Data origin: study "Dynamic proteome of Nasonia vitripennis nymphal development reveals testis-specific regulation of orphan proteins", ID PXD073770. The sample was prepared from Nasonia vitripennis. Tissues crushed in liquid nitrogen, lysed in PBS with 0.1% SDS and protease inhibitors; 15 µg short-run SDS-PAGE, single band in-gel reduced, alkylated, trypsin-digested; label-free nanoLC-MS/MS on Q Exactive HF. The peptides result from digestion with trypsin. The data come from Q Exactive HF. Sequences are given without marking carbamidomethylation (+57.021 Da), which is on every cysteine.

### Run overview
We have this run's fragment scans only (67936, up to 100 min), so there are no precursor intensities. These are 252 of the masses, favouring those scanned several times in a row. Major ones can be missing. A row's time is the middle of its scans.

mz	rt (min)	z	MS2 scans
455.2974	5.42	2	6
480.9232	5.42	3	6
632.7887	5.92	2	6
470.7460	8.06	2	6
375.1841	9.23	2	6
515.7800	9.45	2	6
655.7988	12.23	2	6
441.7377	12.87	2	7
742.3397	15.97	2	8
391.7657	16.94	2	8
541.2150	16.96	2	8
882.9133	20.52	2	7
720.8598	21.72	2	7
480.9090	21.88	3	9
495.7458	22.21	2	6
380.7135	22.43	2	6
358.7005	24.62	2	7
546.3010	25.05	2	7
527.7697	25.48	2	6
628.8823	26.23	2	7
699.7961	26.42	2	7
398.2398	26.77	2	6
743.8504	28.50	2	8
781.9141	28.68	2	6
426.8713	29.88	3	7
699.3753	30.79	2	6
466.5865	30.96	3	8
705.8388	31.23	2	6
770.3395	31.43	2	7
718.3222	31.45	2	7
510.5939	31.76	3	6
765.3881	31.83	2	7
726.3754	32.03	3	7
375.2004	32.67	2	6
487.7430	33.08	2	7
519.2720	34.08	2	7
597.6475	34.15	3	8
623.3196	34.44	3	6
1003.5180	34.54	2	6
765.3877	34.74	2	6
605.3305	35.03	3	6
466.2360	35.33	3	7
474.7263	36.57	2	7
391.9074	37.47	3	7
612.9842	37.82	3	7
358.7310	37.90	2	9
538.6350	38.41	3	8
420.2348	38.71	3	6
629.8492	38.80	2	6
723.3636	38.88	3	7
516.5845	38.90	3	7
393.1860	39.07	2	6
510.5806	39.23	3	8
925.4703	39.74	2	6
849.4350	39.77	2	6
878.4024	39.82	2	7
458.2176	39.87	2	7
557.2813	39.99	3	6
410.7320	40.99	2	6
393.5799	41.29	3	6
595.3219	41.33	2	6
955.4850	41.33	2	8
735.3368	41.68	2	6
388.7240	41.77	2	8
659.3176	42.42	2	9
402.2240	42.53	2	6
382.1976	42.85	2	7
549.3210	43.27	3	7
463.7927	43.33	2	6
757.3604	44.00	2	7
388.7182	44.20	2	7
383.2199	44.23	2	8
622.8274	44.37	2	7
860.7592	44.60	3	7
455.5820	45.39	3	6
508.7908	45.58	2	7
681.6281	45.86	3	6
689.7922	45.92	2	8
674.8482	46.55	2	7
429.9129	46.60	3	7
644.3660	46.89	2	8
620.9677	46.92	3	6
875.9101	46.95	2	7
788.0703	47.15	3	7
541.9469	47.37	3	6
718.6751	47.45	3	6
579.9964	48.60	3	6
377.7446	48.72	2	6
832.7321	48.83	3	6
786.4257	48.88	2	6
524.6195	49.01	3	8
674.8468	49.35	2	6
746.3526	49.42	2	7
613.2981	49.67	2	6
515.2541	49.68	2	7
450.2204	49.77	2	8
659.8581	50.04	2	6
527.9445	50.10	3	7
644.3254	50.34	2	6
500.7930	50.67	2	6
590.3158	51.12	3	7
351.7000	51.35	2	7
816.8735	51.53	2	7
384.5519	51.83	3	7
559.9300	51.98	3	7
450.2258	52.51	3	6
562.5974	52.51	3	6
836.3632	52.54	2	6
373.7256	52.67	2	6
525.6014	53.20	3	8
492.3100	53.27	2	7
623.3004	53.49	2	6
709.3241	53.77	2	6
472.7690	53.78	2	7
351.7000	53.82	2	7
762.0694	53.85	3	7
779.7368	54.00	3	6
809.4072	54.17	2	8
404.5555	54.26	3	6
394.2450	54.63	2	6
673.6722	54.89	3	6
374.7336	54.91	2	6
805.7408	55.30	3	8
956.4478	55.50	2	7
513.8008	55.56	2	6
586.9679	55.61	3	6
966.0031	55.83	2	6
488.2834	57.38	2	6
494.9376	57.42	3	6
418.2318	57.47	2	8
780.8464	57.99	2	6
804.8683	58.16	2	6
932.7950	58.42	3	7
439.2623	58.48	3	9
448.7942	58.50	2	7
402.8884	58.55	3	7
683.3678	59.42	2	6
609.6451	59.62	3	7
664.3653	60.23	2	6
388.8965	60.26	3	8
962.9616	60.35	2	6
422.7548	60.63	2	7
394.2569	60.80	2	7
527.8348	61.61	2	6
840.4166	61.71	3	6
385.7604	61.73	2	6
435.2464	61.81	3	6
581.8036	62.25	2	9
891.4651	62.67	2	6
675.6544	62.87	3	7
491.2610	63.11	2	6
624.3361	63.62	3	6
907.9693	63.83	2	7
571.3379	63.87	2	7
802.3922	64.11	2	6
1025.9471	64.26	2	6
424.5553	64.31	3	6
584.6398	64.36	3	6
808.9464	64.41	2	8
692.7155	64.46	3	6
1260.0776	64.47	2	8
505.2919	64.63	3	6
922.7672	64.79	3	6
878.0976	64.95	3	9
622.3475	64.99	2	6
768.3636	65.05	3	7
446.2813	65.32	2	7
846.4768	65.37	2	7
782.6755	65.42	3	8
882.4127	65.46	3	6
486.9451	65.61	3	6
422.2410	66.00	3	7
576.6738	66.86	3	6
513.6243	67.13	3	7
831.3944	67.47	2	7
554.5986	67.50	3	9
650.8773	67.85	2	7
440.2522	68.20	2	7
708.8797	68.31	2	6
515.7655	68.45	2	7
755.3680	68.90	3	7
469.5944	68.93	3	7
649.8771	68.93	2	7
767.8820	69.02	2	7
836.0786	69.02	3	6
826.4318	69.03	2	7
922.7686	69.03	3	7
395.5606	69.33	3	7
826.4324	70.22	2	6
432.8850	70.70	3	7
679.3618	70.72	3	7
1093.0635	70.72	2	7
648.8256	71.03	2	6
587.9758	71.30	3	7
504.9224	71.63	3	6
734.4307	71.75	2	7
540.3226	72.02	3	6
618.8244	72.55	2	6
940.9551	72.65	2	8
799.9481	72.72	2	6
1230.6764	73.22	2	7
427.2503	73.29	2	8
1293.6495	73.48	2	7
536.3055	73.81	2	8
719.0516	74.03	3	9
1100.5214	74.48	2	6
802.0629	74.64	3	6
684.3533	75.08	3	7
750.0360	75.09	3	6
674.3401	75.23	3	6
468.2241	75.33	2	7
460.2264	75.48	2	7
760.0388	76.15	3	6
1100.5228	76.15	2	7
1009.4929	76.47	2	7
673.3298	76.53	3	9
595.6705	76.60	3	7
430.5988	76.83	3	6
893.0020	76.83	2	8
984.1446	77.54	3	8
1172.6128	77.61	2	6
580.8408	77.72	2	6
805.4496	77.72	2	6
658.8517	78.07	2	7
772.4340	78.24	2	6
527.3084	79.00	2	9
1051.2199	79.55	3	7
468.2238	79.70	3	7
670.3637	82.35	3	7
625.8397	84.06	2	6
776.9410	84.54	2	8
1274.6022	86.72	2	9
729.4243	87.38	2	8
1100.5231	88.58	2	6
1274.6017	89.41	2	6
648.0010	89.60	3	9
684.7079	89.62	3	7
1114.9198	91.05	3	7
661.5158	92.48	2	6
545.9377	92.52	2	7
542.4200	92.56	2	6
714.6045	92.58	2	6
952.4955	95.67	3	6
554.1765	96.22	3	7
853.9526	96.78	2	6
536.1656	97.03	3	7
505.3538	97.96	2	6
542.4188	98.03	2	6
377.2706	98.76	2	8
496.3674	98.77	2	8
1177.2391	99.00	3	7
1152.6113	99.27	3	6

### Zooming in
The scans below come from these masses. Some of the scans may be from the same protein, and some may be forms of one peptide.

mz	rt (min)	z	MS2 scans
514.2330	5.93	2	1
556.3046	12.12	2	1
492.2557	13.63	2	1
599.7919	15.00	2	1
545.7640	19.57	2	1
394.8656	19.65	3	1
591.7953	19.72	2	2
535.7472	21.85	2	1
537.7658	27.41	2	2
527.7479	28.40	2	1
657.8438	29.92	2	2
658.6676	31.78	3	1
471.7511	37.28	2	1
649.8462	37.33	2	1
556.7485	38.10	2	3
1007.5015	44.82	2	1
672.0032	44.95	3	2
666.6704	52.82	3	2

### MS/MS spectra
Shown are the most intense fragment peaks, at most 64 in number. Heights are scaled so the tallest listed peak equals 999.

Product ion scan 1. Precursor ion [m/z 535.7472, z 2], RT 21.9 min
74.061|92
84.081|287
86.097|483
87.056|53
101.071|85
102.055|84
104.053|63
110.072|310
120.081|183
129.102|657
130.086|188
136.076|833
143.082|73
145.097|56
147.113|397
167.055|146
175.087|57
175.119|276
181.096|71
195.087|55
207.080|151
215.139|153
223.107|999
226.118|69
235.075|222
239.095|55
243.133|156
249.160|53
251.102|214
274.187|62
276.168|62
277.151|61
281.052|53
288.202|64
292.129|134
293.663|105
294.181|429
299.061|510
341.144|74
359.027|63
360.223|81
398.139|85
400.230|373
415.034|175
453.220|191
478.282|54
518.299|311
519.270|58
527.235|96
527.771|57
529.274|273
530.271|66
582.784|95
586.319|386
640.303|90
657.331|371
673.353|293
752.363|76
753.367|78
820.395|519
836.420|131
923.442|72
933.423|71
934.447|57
Fragment annotation: y1+ +K = 147.11; y3+ +NV = 360.22; y5+ +PE = 586.32; y5++ = 293.66; y6+ +S = 673.35; y7+ +Y = 836.42; y8+ +S = 923.44; b2+ +M(ox)S = 235.08; b3+ +Y = 398.14; y1-H2O+ = 129.10; y1-NH3+ = 130.09; y8-H2O++ = 453.22; a2+ = 207.08; prec-NH3++ = 527.24; internal PEN = 341.14; Imm-K-NH3 = 84.08; Imm-N = 87.06; Imm-E = 102.06; Imm-M = 104.05; Imm-Y = 136.08
Possible identities:
1. M(ox)SYSPENVK (confident)

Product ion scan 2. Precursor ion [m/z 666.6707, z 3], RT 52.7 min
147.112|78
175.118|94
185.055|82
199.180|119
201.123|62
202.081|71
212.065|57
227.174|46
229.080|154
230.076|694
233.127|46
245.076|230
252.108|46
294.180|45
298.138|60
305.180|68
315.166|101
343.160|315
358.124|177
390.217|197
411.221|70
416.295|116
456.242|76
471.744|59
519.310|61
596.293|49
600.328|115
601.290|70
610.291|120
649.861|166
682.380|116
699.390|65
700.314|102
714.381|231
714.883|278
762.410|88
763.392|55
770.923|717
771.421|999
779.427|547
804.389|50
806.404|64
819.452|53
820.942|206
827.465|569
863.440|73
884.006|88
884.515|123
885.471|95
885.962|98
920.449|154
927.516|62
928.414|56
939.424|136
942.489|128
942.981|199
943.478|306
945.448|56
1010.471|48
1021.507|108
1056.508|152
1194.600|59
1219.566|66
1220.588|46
Fragment annotation: y1+ +K = 147.11; y3+ +SA = 305.18; y5+ +TL = 519.31; y6+ +Y = 682.38; y7+ +P = 779.43; y7++ = 390.22; y8+ +Y = 942.49; y8++ = 471.74; y14++ = 820.94; y15++ +E = 885.47; y16++ +D = 942.98; b2+ +(ac)-AD = 229.08; b3+ +E = 358.12; b6+ +VSR = 700.31; b8+ +PM = 928.41; b9+ +K = 1056.51; b10+ +Y = 1219.57; b10++ = 610.29; y2-NH3+ = 201.12; y7-NH3+ = 762.41; b10-H2O++ = 601.29; y16++ isotope = 943.48
Possible identities:
1. (ac)-ADEVSRPMKYPYTLSAK (confident)
Probably mixed in: DNIILESQRPEGLDKIR (3+, m/z 666.03): y1+ = 175.12; b2+ = 230.08; b3+ = 343.16; y3+ = 416.30; b4+ = 456.24; y8+ = 927.52

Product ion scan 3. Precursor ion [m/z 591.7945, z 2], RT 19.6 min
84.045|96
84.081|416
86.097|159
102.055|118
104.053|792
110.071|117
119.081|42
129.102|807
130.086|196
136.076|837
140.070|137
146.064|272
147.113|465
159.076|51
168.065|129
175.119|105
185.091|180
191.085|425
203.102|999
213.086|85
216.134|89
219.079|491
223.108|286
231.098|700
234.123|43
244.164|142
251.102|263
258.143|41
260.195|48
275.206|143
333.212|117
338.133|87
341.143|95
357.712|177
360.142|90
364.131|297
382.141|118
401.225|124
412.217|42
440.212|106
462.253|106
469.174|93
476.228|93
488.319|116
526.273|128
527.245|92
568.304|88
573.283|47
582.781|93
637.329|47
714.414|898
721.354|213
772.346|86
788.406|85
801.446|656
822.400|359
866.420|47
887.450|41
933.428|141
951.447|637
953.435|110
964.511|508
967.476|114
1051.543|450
Fragment annotation: y1+ +K = 147.11; y2+ +K = 275.21; y4+ +NV = 488.32; y6+ +PE = 714.41; y6++ = 357.71; y7+ +S = 801.45; y7++ = 401.23; y8+ +Y = 964.51; y9+ +S = 1051.54; y9++ = 526.27; b2+ +MS = 219.08; b3+ +Y = 382.14; b4+ +S = 469.17; y1-H2O+ = 129.10; y1-NH3+ = 130.09; b3-H2O+ = 364.13; a2+ = 191.09; prec-H2O++ = 582.78; internal SP = 185.09; internal SY-CO = 223.11; internal SY = 251.10; internal SYS = 338.13; internal PEN = 341.14; internal PENV = 440.21; internal PENVK = 568.30; Imm-E-H2O = 84.05; Imm-K-NH3 = 84.08; Imm-E = 102.06; Imm-M = 104.05; Imm-Y = 136.08
Possible identities:
1. MSYSPENVKK (confident)

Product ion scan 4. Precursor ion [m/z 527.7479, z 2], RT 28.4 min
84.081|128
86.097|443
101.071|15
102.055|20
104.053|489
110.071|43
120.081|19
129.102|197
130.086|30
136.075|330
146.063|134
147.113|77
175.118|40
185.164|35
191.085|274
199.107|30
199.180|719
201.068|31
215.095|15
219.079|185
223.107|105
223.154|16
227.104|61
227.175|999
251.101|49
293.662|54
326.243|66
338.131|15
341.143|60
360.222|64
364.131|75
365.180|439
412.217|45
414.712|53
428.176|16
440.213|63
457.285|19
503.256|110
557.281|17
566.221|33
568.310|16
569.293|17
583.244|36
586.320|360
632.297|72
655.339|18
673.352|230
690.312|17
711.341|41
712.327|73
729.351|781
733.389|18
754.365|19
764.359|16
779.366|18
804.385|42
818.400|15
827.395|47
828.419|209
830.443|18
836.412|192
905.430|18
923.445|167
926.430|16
Compared with scan 1, this peptide measures about 16.00 Da lighter. Shared peaks include scan 1's y1+, y3+, y5+, y5++, y6+, y7+ and y8+. Shifted by that mass: that scan's b2+ to 219.08.
Fragment annotation: y1+ +K = 147.11; y3+ +NV = 360.22; y5+ +PE = 586.32; y5++ = 293.66; y6+ +S = 673.35; y7+ +Y = 836.41; y8+ +S = 923.45; b2+ +MS = 219.08; b5+ +YSP = 566.22; y1-H2O+ = 129.10; y1-NH3+ = 130.09; y5-H2O+ = 568.31; y5-NH3+ = 569.29; y6-H2O+ = 655.34; y7-H2O+ = 818.40; y8-H2O+ = 905.43; b2-H2O+ = 201.07; b3-H2O+ = 364.13; a2+ = 191.09; internal SYS = 338.13; internal PEN = 341.14; internal SPEN = 428.18; internal PENV = 440.21; Imm-K-NH3 = 84.08; Imm-E = 102.06; Imm-M = 104.05; Imm-Y = 136.08
Possible identities:
1. MSYSPENVK (confident)
Probably mixed in: IIVPEGNNAK (2+, m/z 527.80): b2+ = 227.18; b3+ = 326.24; y5+ = 503.26; y6+ = 632.30; y7+ = 729.35; y8+ = 828.42

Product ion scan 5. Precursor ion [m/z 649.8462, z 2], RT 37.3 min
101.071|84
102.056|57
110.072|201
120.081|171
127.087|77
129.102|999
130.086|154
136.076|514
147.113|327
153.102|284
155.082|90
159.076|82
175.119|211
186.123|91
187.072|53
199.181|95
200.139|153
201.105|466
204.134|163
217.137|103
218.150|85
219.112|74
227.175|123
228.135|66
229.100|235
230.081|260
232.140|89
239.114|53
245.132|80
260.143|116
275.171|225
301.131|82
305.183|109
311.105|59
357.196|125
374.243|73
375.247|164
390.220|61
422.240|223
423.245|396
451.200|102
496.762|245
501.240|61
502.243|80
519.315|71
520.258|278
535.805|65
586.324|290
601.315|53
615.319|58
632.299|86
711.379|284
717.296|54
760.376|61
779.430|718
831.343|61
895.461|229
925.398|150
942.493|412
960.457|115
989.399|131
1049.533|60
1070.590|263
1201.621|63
Against scan 2, the neutral mass is about 699.31 Da lighter. The peaks in common include that scan's y1+, y3+, y5+, y7+, y7++ and y8+. Moved by the same mass, divided by the ion's charge: that scan's b8+ to 229.10 (b2+ here), b9+ to 357.20 (b3+ here), b10+ to 520.26 (b4+ here), y15++ to 535.81 (y9++ here).
Fragment annotation: y1+ +K = 147.11; y2+ +A = 218.15; y3+ +S = 305.18; y5+ +TL = 519.32; y7+ +PY = 779.43; y7++ = 390.22; y8+ +Y = 942.49; y9+ +K = 1070.59; y9++ = 535.81; y10+ +M = 1201.62; y10++ = 601.32; b2+ +PM = 229.10; b3+ +K = 357.20; b4+ +Y = 520.26; y1-H2O+ = 129.10; y1-NH3+ = 130.09; y2-H2O+ = 200.14; b4-H2O+ = 502.24; a2+ = 201.11; Imm-Y = 136.08
Possible identities:
1. PMKYPYTLSAK (confident)

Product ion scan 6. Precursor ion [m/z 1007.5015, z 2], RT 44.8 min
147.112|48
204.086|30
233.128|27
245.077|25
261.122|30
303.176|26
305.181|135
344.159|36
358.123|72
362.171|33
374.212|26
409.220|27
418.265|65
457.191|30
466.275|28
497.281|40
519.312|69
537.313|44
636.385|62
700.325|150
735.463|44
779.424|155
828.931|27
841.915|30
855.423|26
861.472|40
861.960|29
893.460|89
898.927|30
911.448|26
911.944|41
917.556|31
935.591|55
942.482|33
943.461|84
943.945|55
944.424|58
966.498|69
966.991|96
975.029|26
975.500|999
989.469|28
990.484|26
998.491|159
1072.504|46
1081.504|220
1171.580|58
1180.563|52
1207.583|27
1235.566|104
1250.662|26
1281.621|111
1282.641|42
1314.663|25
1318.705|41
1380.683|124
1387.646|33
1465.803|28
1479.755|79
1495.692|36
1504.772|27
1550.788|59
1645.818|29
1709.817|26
Relative to scan 2, the neutral mass is about 16.00 Da heavier. Shared peaks include that scan's b3+, b6+, y1+, y3+, y5+, y7+ and y8+. Shifted by that mass, divided by the ion's charge: that scan's b8+ to 944.42, b9+ to 1072.50, b10+ to 1235.57, y14++ to 828.93, y15++ to 893.46.
Fragment annotation: y1+ +K = 147.11; y3+ +SA = 305.18; y4+ +L = 418.27; y5+ +T = 519.31; y7+ +PY = 779.42; y8+ +Y = 942.48; y11+ +PM(ox)K = 1314.66; y14++ +VSR = 828.93; y15++ +E = 893.46; b3+ +(ac)-ADE = 358.12; b4+ +V = 457.19; b6+ +SR = 700.33; b8+ +PM(ox) = 944.42; b9+ +K = 1072.50; b10+ +Y = 1235.57; b12+ +PY = 1495.69; b14+ +TL = 1709.82; b14++ = 855.42; b15++ +S = 898.93; b14-CH4SO+ = 1645.82; prec-CH4SO++ = 975.50; prec-H2O++ = 998.49; internal PYT-H2O = 344.16; internal PYT = 362.17
Possible identities:
1. (ac)-ADEVSRPM(ox)KYPYTLSAK (confident)

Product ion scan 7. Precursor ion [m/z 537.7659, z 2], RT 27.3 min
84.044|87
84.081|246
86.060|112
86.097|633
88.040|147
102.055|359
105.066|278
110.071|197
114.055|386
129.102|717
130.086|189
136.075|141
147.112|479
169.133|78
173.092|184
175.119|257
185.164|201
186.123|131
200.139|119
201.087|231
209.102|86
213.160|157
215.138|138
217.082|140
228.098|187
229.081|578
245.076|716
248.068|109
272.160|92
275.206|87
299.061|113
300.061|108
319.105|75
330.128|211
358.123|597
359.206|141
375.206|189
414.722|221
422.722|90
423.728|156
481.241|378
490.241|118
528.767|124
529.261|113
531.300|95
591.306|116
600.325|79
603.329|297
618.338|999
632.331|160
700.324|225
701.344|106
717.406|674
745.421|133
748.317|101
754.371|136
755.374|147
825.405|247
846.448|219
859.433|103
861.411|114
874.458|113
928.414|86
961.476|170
Compared with scan 2, the neutral mass is about 923.47 Da lighter. The peaks in common include scan 2's b2+, b3+, b6+, b8+ and y1+. Moved by the same mass, divided by the ion's charge: scan 2's y14++ to 359.21 (y6++ here), y15++ to 423.73 (y7++ here), y16++ to 481.24 (y8++ here).
Fragment annotation: y1+ +K = 147.11; y3+ +PM = 375.21; y5+ +SR = 618.34; y6+ +V = 717.41; y6++ = 359.21; y7+ +E = 846.45; y7++ = 423.73; y8+ +D = 961.48; y8++ = 481.24; b1+ +(ac)-A = 114.06; b2+ +D = 229.08; b3+ +E = 358.12; b6+ +VSR = 700.32; b8+ +PM = 928.41; y1-H2O+ = 129.10; y1-NH3+ = 130.09; y5-H2O+ = 600.33; y7-H2O++ = 414.72; a1+ = 86.06; a2+ = 201.09; a3+ = 330.13; internal DE-CO = 217.08; internal DE = 245.08; Imm-E-H2O = 84.04; Imm-K-NH3 = 84.08; Imm-D = 88.04; Imm-E = 102.06
Possible identities:
1. (ac)-ADEVSRPMK (confident)

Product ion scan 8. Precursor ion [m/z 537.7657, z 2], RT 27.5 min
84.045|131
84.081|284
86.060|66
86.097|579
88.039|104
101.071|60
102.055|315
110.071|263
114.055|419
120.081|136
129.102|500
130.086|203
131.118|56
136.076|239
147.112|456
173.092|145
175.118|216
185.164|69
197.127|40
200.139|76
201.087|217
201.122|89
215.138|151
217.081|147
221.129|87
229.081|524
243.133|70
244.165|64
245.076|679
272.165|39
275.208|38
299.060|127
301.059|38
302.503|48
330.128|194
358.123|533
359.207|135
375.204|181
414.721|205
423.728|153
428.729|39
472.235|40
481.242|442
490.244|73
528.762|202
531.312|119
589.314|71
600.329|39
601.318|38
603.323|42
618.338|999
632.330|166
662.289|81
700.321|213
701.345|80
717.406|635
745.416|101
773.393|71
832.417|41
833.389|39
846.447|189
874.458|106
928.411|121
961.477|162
Same precursor as scan 7 and at about the same time. Recurring here: that scan's y3+, y5+, y6+, y6++, y7+, y7++, y8+ and y8++.
Fragment annotation: y1+ +K = 147.11; y3+ +PM = 375.20; y4+ +R = 531.31; y5+ +S = 618.34; y6+ +V = 717.41; y6++ = 359.21; y7+ +E = 846.45; y7++ = 423.73; y8+ +D = 961.48; y8++ = 481.24; b1+ +(ac)-A = 114.06; b2+ +D = 229.08; b3+ +E = 358.12; b6+ +VSR = 700.32; b8+ +PM = 928.41; y1-H2O+ = 129.10; y1-NH3+ = 130.09; y5-H2O+ = 600.33; y5-NH3+ = 601.32; y7-H2O++ = 414.72; y8-H2O++ = 472.24; a1+ = 86.06; a2+ = 201.09; a3+ = 330.13; prec-H2O++ = 528.76; internal DE-CO = 217.08; internal DE = 245.08; Imm-E-H2O = 84.05; Imm-K-NH3 = 84.08; Imm-D = 88.04; Imm-E = 102.06
Possible identities:
1. (ac)-ADEVSRPMK (confident)

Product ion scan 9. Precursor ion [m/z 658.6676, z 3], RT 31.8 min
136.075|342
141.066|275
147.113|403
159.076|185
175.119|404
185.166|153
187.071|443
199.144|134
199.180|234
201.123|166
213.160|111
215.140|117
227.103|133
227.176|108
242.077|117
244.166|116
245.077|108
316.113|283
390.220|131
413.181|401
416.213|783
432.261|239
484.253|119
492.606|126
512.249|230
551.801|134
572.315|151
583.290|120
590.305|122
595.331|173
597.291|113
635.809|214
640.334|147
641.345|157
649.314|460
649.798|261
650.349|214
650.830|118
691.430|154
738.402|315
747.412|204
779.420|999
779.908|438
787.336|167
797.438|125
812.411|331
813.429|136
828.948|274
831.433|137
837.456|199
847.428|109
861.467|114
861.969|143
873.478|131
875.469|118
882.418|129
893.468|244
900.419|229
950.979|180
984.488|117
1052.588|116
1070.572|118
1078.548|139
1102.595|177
Fragment annotation: y1+ +K = 147.11; y7+ = 779.42; y7++ = 390.22; y9+ +KY = 1070.57; y14++ = 828.95; y15++ +E = 893.47; y16++ +D = 950.98; b2+ +AD = 187.07; b3+ +E = 316.11; b10++ = 597.29; y2-NH3+ = 201.12; y9-H2O+ = 1052.59; y15-CH4SO++ = 861.47; a2+ = 159.08; Imm-Y = 136.08; y15-CH4SO++ isotope = 861.97
Possible identities:
1. ADEVSRPM(ox)KYPYTLSAK isolated at M+2 (tentative)

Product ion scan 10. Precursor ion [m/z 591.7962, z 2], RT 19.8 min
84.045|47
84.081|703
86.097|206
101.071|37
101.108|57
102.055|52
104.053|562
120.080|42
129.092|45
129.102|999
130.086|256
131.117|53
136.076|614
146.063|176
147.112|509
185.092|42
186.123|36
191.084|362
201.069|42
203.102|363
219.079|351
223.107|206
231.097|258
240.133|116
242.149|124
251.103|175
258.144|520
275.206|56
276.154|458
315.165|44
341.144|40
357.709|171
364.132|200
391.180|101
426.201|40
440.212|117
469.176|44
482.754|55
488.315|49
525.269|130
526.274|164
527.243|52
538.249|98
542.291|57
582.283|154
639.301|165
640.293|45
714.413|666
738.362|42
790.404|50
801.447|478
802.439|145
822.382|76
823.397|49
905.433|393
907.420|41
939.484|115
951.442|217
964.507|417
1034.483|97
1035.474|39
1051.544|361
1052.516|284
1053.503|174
Same precursor as scan 3 and at about the same time. The peaks in common include that scan's y2+, y4+, y6+, y6++, y7+, y8+, y9+ and y9++.
Fragment annotation: y1+ +K = 147.11; y2+ +K = 275.21; y4+ +NV = 488.32; y6+ +PE = 714.41; y6++ = 357.71; y7+ +S = 801.45; y8+ +Y = 964.51; y8++ = 482.75; y9+ +S = 1051.54; y9++ = 526.27; b2+ +MS = 219.08; b4+ +YS = 469.18; y1-H2O+ = 129.10; y1-NH3+ = 130.09; b2-H2O+ = 201.07; b3-H2O+ = 364.13; a2+ = 191.08; internal SP = 185.09; internal SY-CO = 223.11; internal SY = 251.10; internal PEN = 341.14; internal PENV = 440.21; Imm-E-H2O = 84.05; Imm-K-NH3 = 84.08; Imm-K = 101.11; Imm-E = 102.06; Imm-M = 104.05; Imm-Y = 136.08
Possible identities:
1. MSYSPENVKK (confident)

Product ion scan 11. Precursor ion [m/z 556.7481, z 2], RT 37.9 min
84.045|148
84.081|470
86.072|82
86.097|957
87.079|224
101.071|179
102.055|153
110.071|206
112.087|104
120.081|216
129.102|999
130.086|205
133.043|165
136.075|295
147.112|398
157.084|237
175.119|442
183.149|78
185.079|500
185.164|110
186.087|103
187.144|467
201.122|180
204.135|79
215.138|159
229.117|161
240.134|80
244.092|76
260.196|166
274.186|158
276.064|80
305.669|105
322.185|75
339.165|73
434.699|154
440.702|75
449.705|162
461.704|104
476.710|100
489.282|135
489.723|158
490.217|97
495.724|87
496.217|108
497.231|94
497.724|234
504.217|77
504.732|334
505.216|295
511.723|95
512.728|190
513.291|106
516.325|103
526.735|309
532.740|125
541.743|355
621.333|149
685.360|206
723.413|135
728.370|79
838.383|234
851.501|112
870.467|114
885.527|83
Fragment annotation: no assignments
Possible identities: no reliable match

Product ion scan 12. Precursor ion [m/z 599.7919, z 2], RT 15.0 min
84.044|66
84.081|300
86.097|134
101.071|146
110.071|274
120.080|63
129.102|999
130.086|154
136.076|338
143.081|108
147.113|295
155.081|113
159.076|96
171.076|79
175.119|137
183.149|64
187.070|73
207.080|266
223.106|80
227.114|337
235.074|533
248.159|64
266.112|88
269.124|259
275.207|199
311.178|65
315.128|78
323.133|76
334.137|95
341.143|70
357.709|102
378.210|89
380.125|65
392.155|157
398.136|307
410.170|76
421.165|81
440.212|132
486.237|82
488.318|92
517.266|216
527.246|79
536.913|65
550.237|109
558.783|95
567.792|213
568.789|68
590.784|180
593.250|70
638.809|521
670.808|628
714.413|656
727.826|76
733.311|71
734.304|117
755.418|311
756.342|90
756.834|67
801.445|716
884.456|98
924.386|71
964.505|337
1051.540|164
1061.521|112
Compared with scan 10, this peptide measures about 15.99 Da heavier. The peaks in common include that scan's y1+, y2+, y4+, y6+, y6++, y7+, y8+ and y9+. Moved by the same mass: scan 10's b2+ to 235.07.
Fragment annotation: y1+ +K = 147.11; y2+ +K = 275.21; y4+ +NV = 488.32; y6+ +PE = 714.41; y6++ = 357.71; y7+ +S = 801.45; y8+ +Y = 964.51; y9+ +S = 1051.54; b2+ +M(ox)S = 235.07; b3+ +Y = 398.14; y1-H2O+ = 129.10; y1-NH3+ = 130.09; y9-H2O++ = 517.27; b2-CH4SO+ = 171.08; b3-CH4SO+ = 334.14; b3-H2O+ = 380.13; a2+ = 207.08; prec-CH4SO++ = 567.79; prec-H2O++ = 590.78; internal PEN-H2O = 323.13; internal PEN = 341.14; internal PENV = 440.21; Imm-E-H2O = 84.04; Imm-K-NH3 = 84.08; Imm-Y = 136.08
Possible identities:
1. M(ox)SYSPENVKK (confident)

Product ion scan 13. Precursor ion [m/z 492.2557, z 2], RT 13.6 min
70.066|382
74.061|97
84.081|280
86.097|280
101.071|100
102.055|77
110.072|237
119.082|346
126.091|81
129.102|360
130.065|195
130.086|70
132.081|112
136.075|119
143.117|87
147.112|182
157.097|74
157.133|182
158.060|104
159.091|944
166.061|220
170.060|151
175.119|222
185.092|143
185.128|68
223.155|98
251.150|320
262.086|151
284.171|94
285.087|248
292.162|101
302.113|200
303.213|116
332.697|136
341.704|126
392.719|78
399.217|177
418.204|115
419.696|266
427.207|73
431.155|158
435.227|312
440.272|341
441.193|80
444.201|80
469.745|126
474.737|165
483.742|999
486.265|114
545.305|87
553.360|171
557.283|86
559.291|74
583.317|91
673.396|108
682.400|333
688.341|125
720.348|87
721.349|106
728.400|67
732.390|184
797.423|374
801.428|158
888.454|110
Fragment annotation: y1+ +K = 147.11; y2+ +R = 303.21; y3+ +H = 440.27; y4+ +I = 553.36; y5+ +E = 682.40; y5++ = 341.70; y6+ +D = 797.42; y6++ = 399.22; b2+ +WD = 302.11; b3+ +E = 431.16; y1-H2O+ = 129.10; y1-NH3+ = 130.09; y5-H2O++ = 332.70; prec-NH3++ = 483.74; internal IH-CO = 223.16; internal IH = 251.15; Imm-K-NH3 = 84.08; Imm-L/I = 86.10; Imm-E = 102.06; Imm-H = 110.07; Imm-W = 159.09
Possible identities:
1. WDEIHRK (confident)

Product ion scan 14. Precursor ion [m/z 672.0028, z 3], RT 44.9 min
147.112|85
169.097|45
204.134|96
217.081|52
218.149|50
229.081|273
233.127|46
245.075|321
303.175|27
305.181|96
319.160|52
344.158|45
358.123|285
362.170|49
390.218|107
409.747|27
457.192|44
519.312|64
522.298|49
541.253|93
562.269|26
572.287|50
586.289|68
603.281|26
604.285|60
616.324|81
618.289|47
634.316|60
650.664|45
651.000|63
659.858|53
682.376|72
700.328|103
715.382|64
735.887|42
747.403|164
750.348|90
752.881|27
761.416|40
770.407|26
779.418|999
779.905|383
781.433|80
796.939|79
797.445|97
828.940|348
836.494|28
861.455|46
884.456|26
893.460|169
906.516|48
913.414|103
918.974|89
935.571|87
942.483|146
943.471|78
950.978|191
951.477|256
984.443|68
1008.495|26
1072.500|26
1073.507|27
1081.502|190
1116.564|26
Same neutral mass as scan 6, at another charge and at about the same time. Recurring here: scan 6's b6+, b9+, y1+, y3+, y5+, y8+, y14++ and y15++.
Fragment annotation: y1+ +K = 147.11; y2+ +A = 218.15; y3+ +S = 305.18; y5+ +TL = 519.31; y6+ +Y = 682.38; y7++ +P = 390.22; y8+ +Y = 942.48; y12++ = 735.89; y14++ +VS = 828.94; y15++ +E = 893.46; y16++ +D = 950.98; y16+++ = 634.32; b2+ +(ac)-AD = 229.08; b3+ +E = 358.12; b4+ +V = 457.19; b6+ +SR = 700.33; b9+ +PM(ox)K = 1072.50; b10++ +Y = 618.29; y7-H2O+ = 761.42; y13-H2O++ = 770.41; y14-CH4SO++ = 796.94; y15-H2O++ = 884.46; y16-CH4SO++ = 918.97; prec-CH4SO+++ = 650.66; internal DE-CO = 217.08; internal DE = 245.08; internal PYT-H2O = 344.16; internal PYT = 362.17; prec-CH4SO+++ isotope = 651.00; y14-CH4SO++ isotope = 797.45; y16++ isotope = 951.48; b9+ isotope = 1073.51
Possible identities:
1. (ac)-ADEVSRPM(ox)KYPYTLSAK (confident)
Probably mixed in: KVTHAVVTVPAYFNDAQR (3+, m/z 672.69): y2+ = 303.18; y5+ = 603.28; y6+ = 750.35; b8+ = 836.49; y7+ = 913.41; y8+ = 984.44; y9+ = 1081.50

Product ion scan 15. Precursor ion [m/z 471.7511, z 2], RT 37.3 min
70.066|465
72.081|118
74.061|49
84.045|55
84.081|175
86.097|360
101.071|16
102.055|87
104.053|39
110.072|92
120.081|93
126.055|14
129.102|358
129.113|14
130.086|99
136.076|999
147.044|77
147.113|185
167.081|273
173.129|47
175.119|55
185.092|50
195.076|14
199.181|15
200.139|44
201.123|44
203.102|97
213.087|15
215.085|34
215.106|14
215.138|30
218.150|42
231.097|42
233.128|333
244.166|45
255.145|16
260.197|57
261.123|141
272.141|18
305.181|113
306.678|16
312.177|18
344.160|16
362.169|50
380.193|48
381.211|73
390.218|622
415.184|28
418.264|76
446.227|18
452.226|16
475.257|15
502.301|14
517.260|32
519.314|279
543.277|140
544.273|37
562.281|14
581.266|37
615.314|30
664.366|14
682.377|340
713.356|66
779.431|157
Relative to scan 5, the neutral mass is about 356.19 Da lighter. The peaks in common include that scan's y1+, y2+, y3+, y5+, y7+ and y7++.
Fragment annotation: y1+ +K = 147.11; y2+ +A = 218.15; y3+ +S = 305.18; y4+ +L = 418.26; y5+ +T = 519.31; y6+ +Y = 682.38; y7+ +P = 779.43; y7++ = 390.22; b2+ +YP = 261.12; y1-H2O+ = 129.10; y1-NH3+ = 130.09; y2-H2O+ = 200.14; y2-NH3+ = 201.12; y6-H2O+ = 664.37; y7-H2O++ = 381.21; a2+ = 233.13; internal TL = 215.14; internal PYT-H2O = 344.16; internal PYT = 362.17; internal PYTL = 475.26; Imm-P = 70.07; Imm-T = 74.06; Imm-K-NH3 = 84.08; Imm-L/I = 86.10; Imm-Y = 136.08
Possible identities:
1. YPYTLSAK (confident)

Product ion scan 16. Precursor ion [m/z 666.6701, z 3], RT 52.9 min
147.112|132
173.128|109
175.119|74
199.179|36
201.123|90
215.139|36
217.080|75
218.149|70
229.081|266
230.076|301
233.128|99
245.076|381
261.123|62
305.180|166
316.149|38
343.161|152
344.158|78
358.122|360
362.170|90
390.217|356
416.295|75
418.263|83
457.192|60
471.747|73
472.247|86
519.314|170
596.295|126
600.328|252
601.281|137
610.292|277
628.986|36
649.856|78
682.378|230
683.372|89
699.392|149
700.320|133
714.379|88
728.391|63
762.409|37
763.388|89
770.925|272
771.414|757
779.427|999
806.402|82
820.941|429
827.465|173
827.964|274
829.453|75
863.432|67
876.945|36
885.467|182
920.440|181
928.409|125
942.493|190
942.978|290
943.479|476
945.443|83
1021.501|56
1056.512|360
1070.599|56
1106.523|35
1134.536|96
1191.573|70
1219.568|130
The same precursor as scan 2 and at about the same time. Recurring here: that scan's y6+, y7+, y7++, y8+, y8++, y14++, y15++ and y16++.
Fragment annotation: y1+ +K = 147.11; y2+ +A = 218.15; y3+ +S = 305.18; y4+ +L = 418.26; y5+ +T = 519.31; y6+ +Y = 682.38; y7+ +P = 779.43; y7++ = 390.22; y8+ +Y = 942.49; y8++ = 471.75; y9+ +K = 1070.60; y13++ = 771.41; y14++ +V = 820.94; y15++ +E = 885.47; y16++ +D = 942.98; y16+++ = 628.99; b2+ +(ac)-AD = 229.08; b3+ +E = 358.12; b4+ +V = 457.19; b6+ +SR = 700.32; b8+ +PM = 928.41; b9+ +K = 1056.51; b10+ +Y = 1219.57; b10++ = 610.29; y2-NH3+ = 201.12; y7-NH3+ = 762.41; y15-NH3++ = 876.95; b10-H2O++ = 601.28; a10+ = 1191.57; internal TL = 215.14; internal DE-CO = 217.08; internal YP-CO = 233.13; internal DE = 245.08; internal YP = 261.12; internal EVS = 316.15; internal PYT-H2O = 344.16; internal PYT = 362.17; internal EVSR = 472.25; y16++ isotope = 943.48
Possible identities:
1. (ac)-ADEVSRPMKYPYTLSAK (confident)

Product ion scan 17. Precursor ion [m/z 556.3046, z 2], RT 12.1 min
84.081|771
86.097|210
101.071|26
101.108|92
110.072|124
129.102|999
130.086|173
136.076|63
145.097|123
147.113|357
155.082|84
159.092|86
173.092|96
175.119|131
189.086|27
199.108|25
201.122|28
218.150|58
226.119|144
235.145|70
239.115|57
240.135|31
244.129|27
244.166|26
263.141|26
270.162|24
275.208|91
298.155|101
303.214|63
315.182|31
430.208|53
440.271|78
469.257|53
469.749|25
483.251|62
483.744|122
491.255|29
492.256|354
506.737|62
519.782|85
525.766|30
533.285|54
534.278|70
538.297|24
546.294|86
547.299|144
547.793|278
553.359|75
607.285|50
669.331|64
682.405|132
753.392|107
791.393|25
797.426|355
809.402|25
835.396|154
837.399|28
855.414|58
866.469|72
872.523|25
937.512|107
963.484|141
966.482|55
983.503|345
Against scan 13, this peptide measures about 128.10 Da heavier. The peaks in common include scan 13's y1+, y2+, y3+, y4+, y5+ and y6+. Shifted by that mass: scan 13's b2+ to 430.21 (b3+ here).
Fragment annotation: y1+ +K = 147.11; y2+ +R = 303.21; y3+ +H = 440.27; y4+ +I = 553.36; y5+ +E = 682.41; y6+ +D = 797.43; y7+ +W = 983.50; y7++ = 492.26; b2+ +KW = 315.18; b3+ +D = 430.21; b6+ +EIH = 809.40; b7++ +R = 483.25; y1-H2O+ = 129.10; y1-NH3+ = 130.09; y7-NH3+ = 966.48; y7-NH3++ = 483.74; b2-NH3+ = 298.16; a1+ = 101.11; prec-H2O++ = 547.30; prec-NH3++ = 547.79; Imm-K-NH3 = 84.08; Imm-L/I = 86.10; Imm-H = 110.07; Imm-W = 159.09
Possible identities:
1. KWDEIHRK (confident)

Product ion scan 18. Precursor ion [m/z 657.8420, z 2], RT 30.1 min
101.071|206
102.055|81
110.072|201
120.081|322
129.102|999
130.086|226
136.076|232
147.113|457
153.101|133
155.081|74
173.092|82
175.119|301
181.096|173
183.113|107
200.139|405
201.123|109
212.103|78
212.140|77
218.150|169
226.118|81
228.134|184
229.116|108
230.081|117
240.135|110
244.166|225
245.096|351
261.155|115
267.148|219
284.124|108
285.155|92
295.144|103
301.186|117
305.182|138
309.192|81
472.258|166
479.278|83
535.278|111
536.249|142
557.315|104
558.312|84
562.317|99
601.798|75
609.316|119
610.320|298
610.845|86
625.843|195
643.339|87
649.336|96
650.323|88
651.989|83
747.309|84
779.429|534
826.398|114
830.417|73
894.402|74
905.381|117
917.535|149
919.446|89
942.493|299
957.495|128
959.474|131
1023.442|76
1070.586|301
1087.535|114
Compared with scan 5, this peptide measures about 15.99 Da heavier. Recurring here: that scan's y1+, y2+, y3+, y7+, y8+ and y9+. Shifted by that mass, divided by the ion's charge: that scan's b2+ to 245.10, b4+ to 536.25, y10++ to 609.32.
Fragment annotation: y1+ +K = 147.11; y2+ +A = 218.15; y3+ +S = 305.18; y7+ = 779.43; y8+ +Y = 942.49; y9+ +K = 1070.59; y10++ +M(ox) = 609.32; b2+ +PM(ox) = 245.10; b4+ +KY = 536.25; y1-H2O+ = 129.10; y1-NH3+ = 130.09; y2-H2O+ = 200.14; y2-NH3+ = 201.12; b2-CH4SO+ = 181.10; b3-CH4SO+ = 309.19; b4-CH4SO+ = 472.26; prec-CH4SO++ = 625.84; Imm-Y = 136.08
Possible identities:
1. PM(ox)KYPYTLSAK (confident)

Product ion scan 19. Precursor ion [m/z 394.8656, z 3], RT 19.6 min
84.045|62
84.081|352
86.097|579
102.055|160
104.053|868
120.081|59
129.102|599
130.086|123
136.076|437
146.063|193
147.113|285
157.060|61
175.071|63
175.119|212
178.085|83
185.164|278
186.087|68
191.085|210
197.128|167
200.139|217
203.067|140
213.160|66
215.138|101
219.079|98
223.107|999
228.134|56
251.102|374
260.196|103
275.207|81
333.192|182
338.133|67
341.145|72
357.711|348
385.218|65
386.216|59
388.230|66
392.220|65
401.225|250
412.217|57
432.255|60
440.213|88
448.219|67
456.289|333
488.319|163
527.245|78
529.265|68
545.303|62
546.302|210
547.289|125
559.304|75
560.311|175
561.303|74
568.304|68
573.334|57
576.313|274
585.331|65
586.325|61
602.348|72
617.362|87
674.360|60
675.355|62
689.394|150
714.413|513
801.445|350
Same neutral mass as scan 3, in a different charge state and at about the same time. The peaks in common include that scan's b2+, y1+, y2+, y4+, y6+, y6++, y7+ and y7++.
Fragment annotation: y1+ +K = 147.11; y2+ +K = 275.21; y4+ +NV = 488.32; y5+ +E = 617.36; y6+ +P = 714.41; y6++ = 357.71; y7+ +S = 801.45; y7++ = 401.23; b2+ +MS = 219.08; y1-H2O+ = 129.10; y1-NH3+ = 130.09; y7-H2O++ = 392.22; a2+ = 191.09; internal SYS = 338.13; internal PEN = 341.15; internal PENV = 440.21; internal PENVK = 568.30; Imm-E-H2O = 84.05; Imm-K-NH3 = 84.08; Imm-E = 102.06; Imm-M = 104.05; Imm-Y = 136.08
Possible identities:
1. MSYSPENVKK (confident)

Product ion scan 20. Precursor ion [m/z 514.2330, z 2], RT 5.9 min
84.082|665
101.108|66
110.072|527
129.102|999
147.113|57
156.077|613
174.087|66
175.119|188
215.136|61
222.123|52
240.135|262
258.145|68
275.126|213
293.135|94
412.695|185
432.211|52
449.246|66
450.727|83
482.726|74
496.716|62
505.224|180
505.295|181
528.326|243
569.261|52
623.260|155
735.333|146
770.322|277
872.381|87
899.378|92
Fragment annotation: y1+ +H = 156.08; y2+ +H = 293.14; y6+ = 623.26; y7+ +F = 770.32; y8+ +E = 899.38; b2+ +KE = 258.15; b7+ = 735.33; b8+ +H = 872.38; y2-H2O+ = 275.13; b2-H2O+ = 240.14; a1+ = 101.11; prec-H2O++ = 505.22; Imm-K-NH3 = 84.08; Imm-H = 110.07
Possible identities:
1. KEFSGADHH (confident)

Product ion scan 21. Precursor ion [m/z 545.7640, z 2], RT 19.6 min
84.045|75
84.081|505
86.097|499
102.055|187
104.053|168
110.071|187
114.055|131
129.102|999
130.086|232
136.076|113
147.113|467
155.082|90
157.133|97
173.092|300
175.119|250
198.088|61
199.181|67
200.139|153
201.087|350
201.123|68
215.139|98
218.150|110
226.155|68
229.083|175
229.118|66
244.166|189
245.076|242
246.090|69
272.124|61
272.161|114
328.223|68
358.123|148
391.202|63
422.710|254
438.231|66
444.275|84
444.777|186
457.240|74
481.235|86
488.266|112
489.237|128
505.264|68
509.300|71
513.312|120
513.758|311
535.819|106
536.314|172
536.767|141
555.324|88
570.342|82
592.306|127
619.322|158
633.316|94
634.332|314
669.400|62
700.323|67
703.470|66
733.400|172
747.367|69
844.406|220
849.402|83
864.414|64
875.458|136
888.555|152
Against scan 7, this peptide measures about 16.00 Da heavier. The peaks in common include scan 7's b1+, b2+, b3+, b6+ and y1+. Moved by the same mass, divided by the ion's charge: that scan's y3+ to 391.20, y5+ to 634.33, y6+ to 733.40, y8++ to 489.24.
Fragment annotation: y1+ +K = 147.11; y3+ +PM(ox) = 391.20; y5+ +SR = 634.33; y6+ +V = 733.40; y8++ +DE = 489.24; b1+ +(ac)-A = 114.06; b2+ +D = 229.08; b3+ +E = 358.12; b6+ +VSR = 700.32; y1-H2O+ = 129.10; y1-NH3+ = 130.09; y6-CH4SO+ = 669.40; y8-CH4SO++ = 457.24; a2+ = 201.09; Imm-E-H2O = 84.05; Imm-K-NH3 = 84.08; Imm-E = 102.06; Imm-M = 104.05
Possible identities:
1. (ac)-ADEVSRPM(ox)K (confident)

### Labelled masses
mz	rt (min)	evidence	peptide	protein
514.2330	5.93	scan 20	KEFSGADHH	Uncharacterized protein (A0A7M7R0S9)
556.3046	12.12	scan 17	KWDEIHRK	Uncharacterized protein (A0A7M7R0S9)
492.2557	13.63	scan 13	WDEIHRK	Uncharacterized protein (A0A7M7R0S9)
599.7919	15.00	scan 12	M(ox)SYSPENVKK	Uncharacterized protein (A0A7M7R0S9)
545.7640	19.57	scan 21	(ac)-ADEVSRPM(ox)K	Uncharacterized protein (A0A7M7R0S9)
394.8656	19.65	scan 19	MSYSPENVKK	Uncharacterized protein (A0A7M7R0S9)
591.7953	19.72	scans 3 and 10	MSYSPENVKK	Uncharacterized protein (A0A7M7R0S9)
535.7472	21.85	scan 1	M(ox)SYSPENVK	Uncharacterized protein (A0A7M7R0S9)
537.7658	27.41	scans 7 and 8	(ac)-ADEVSRPMK	Uncharacterized protein (A0A7M7R0S9)
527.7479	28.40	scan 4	MSYSPENVK	Uncharacterized protein (A0A7M7R0S9)
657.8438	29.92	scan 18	PM(ox)KYPYTLSAK	Uncharacterized protein (A0A7M7R0S9)
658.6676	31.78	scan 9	ADEVSRPM(ox)KYPYTLSAK isolated at M+2 (uncertain)	Uncharacterized protein (A0A7M7R0S9), if the peptide is right
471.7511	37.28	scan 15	YPYTLSAK	Uncharacterized protein (A0A7M7R0S9)
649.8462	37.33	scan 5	PMKYPYTLSAK	Uncharacterized protein (A0A7M7R0S9)
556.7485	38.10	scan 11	unlabelled	-
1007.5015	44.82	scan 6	(ac)-ADEVSRPM(ox)KYPYTLSAK	Uncharacterized protein (A0A7M7R0S9)
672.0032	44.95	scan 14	(ac)-ADEVSRPM(ox)KYPYTLSAK	Uncharacterized protein (A0A7M7R0S9)
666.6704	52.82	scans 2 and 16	(ac)-ADEVSRPMKYPYTLSAK	Uncharacterized protein (A0A7M7R0S9)

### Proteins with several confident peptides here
- Scans 1, 2, 3, 4, 5, 6, 7, 8, 10, 12, 13, 14, 15, 16, 17, 18, 19, 20 and 21: 9 peptides of Uncharacterized protein (100118244, A0A7M7R0S9). These scans cover residues 2-18 and 54-78 of its 78 residues. Scan 9 may belong here too.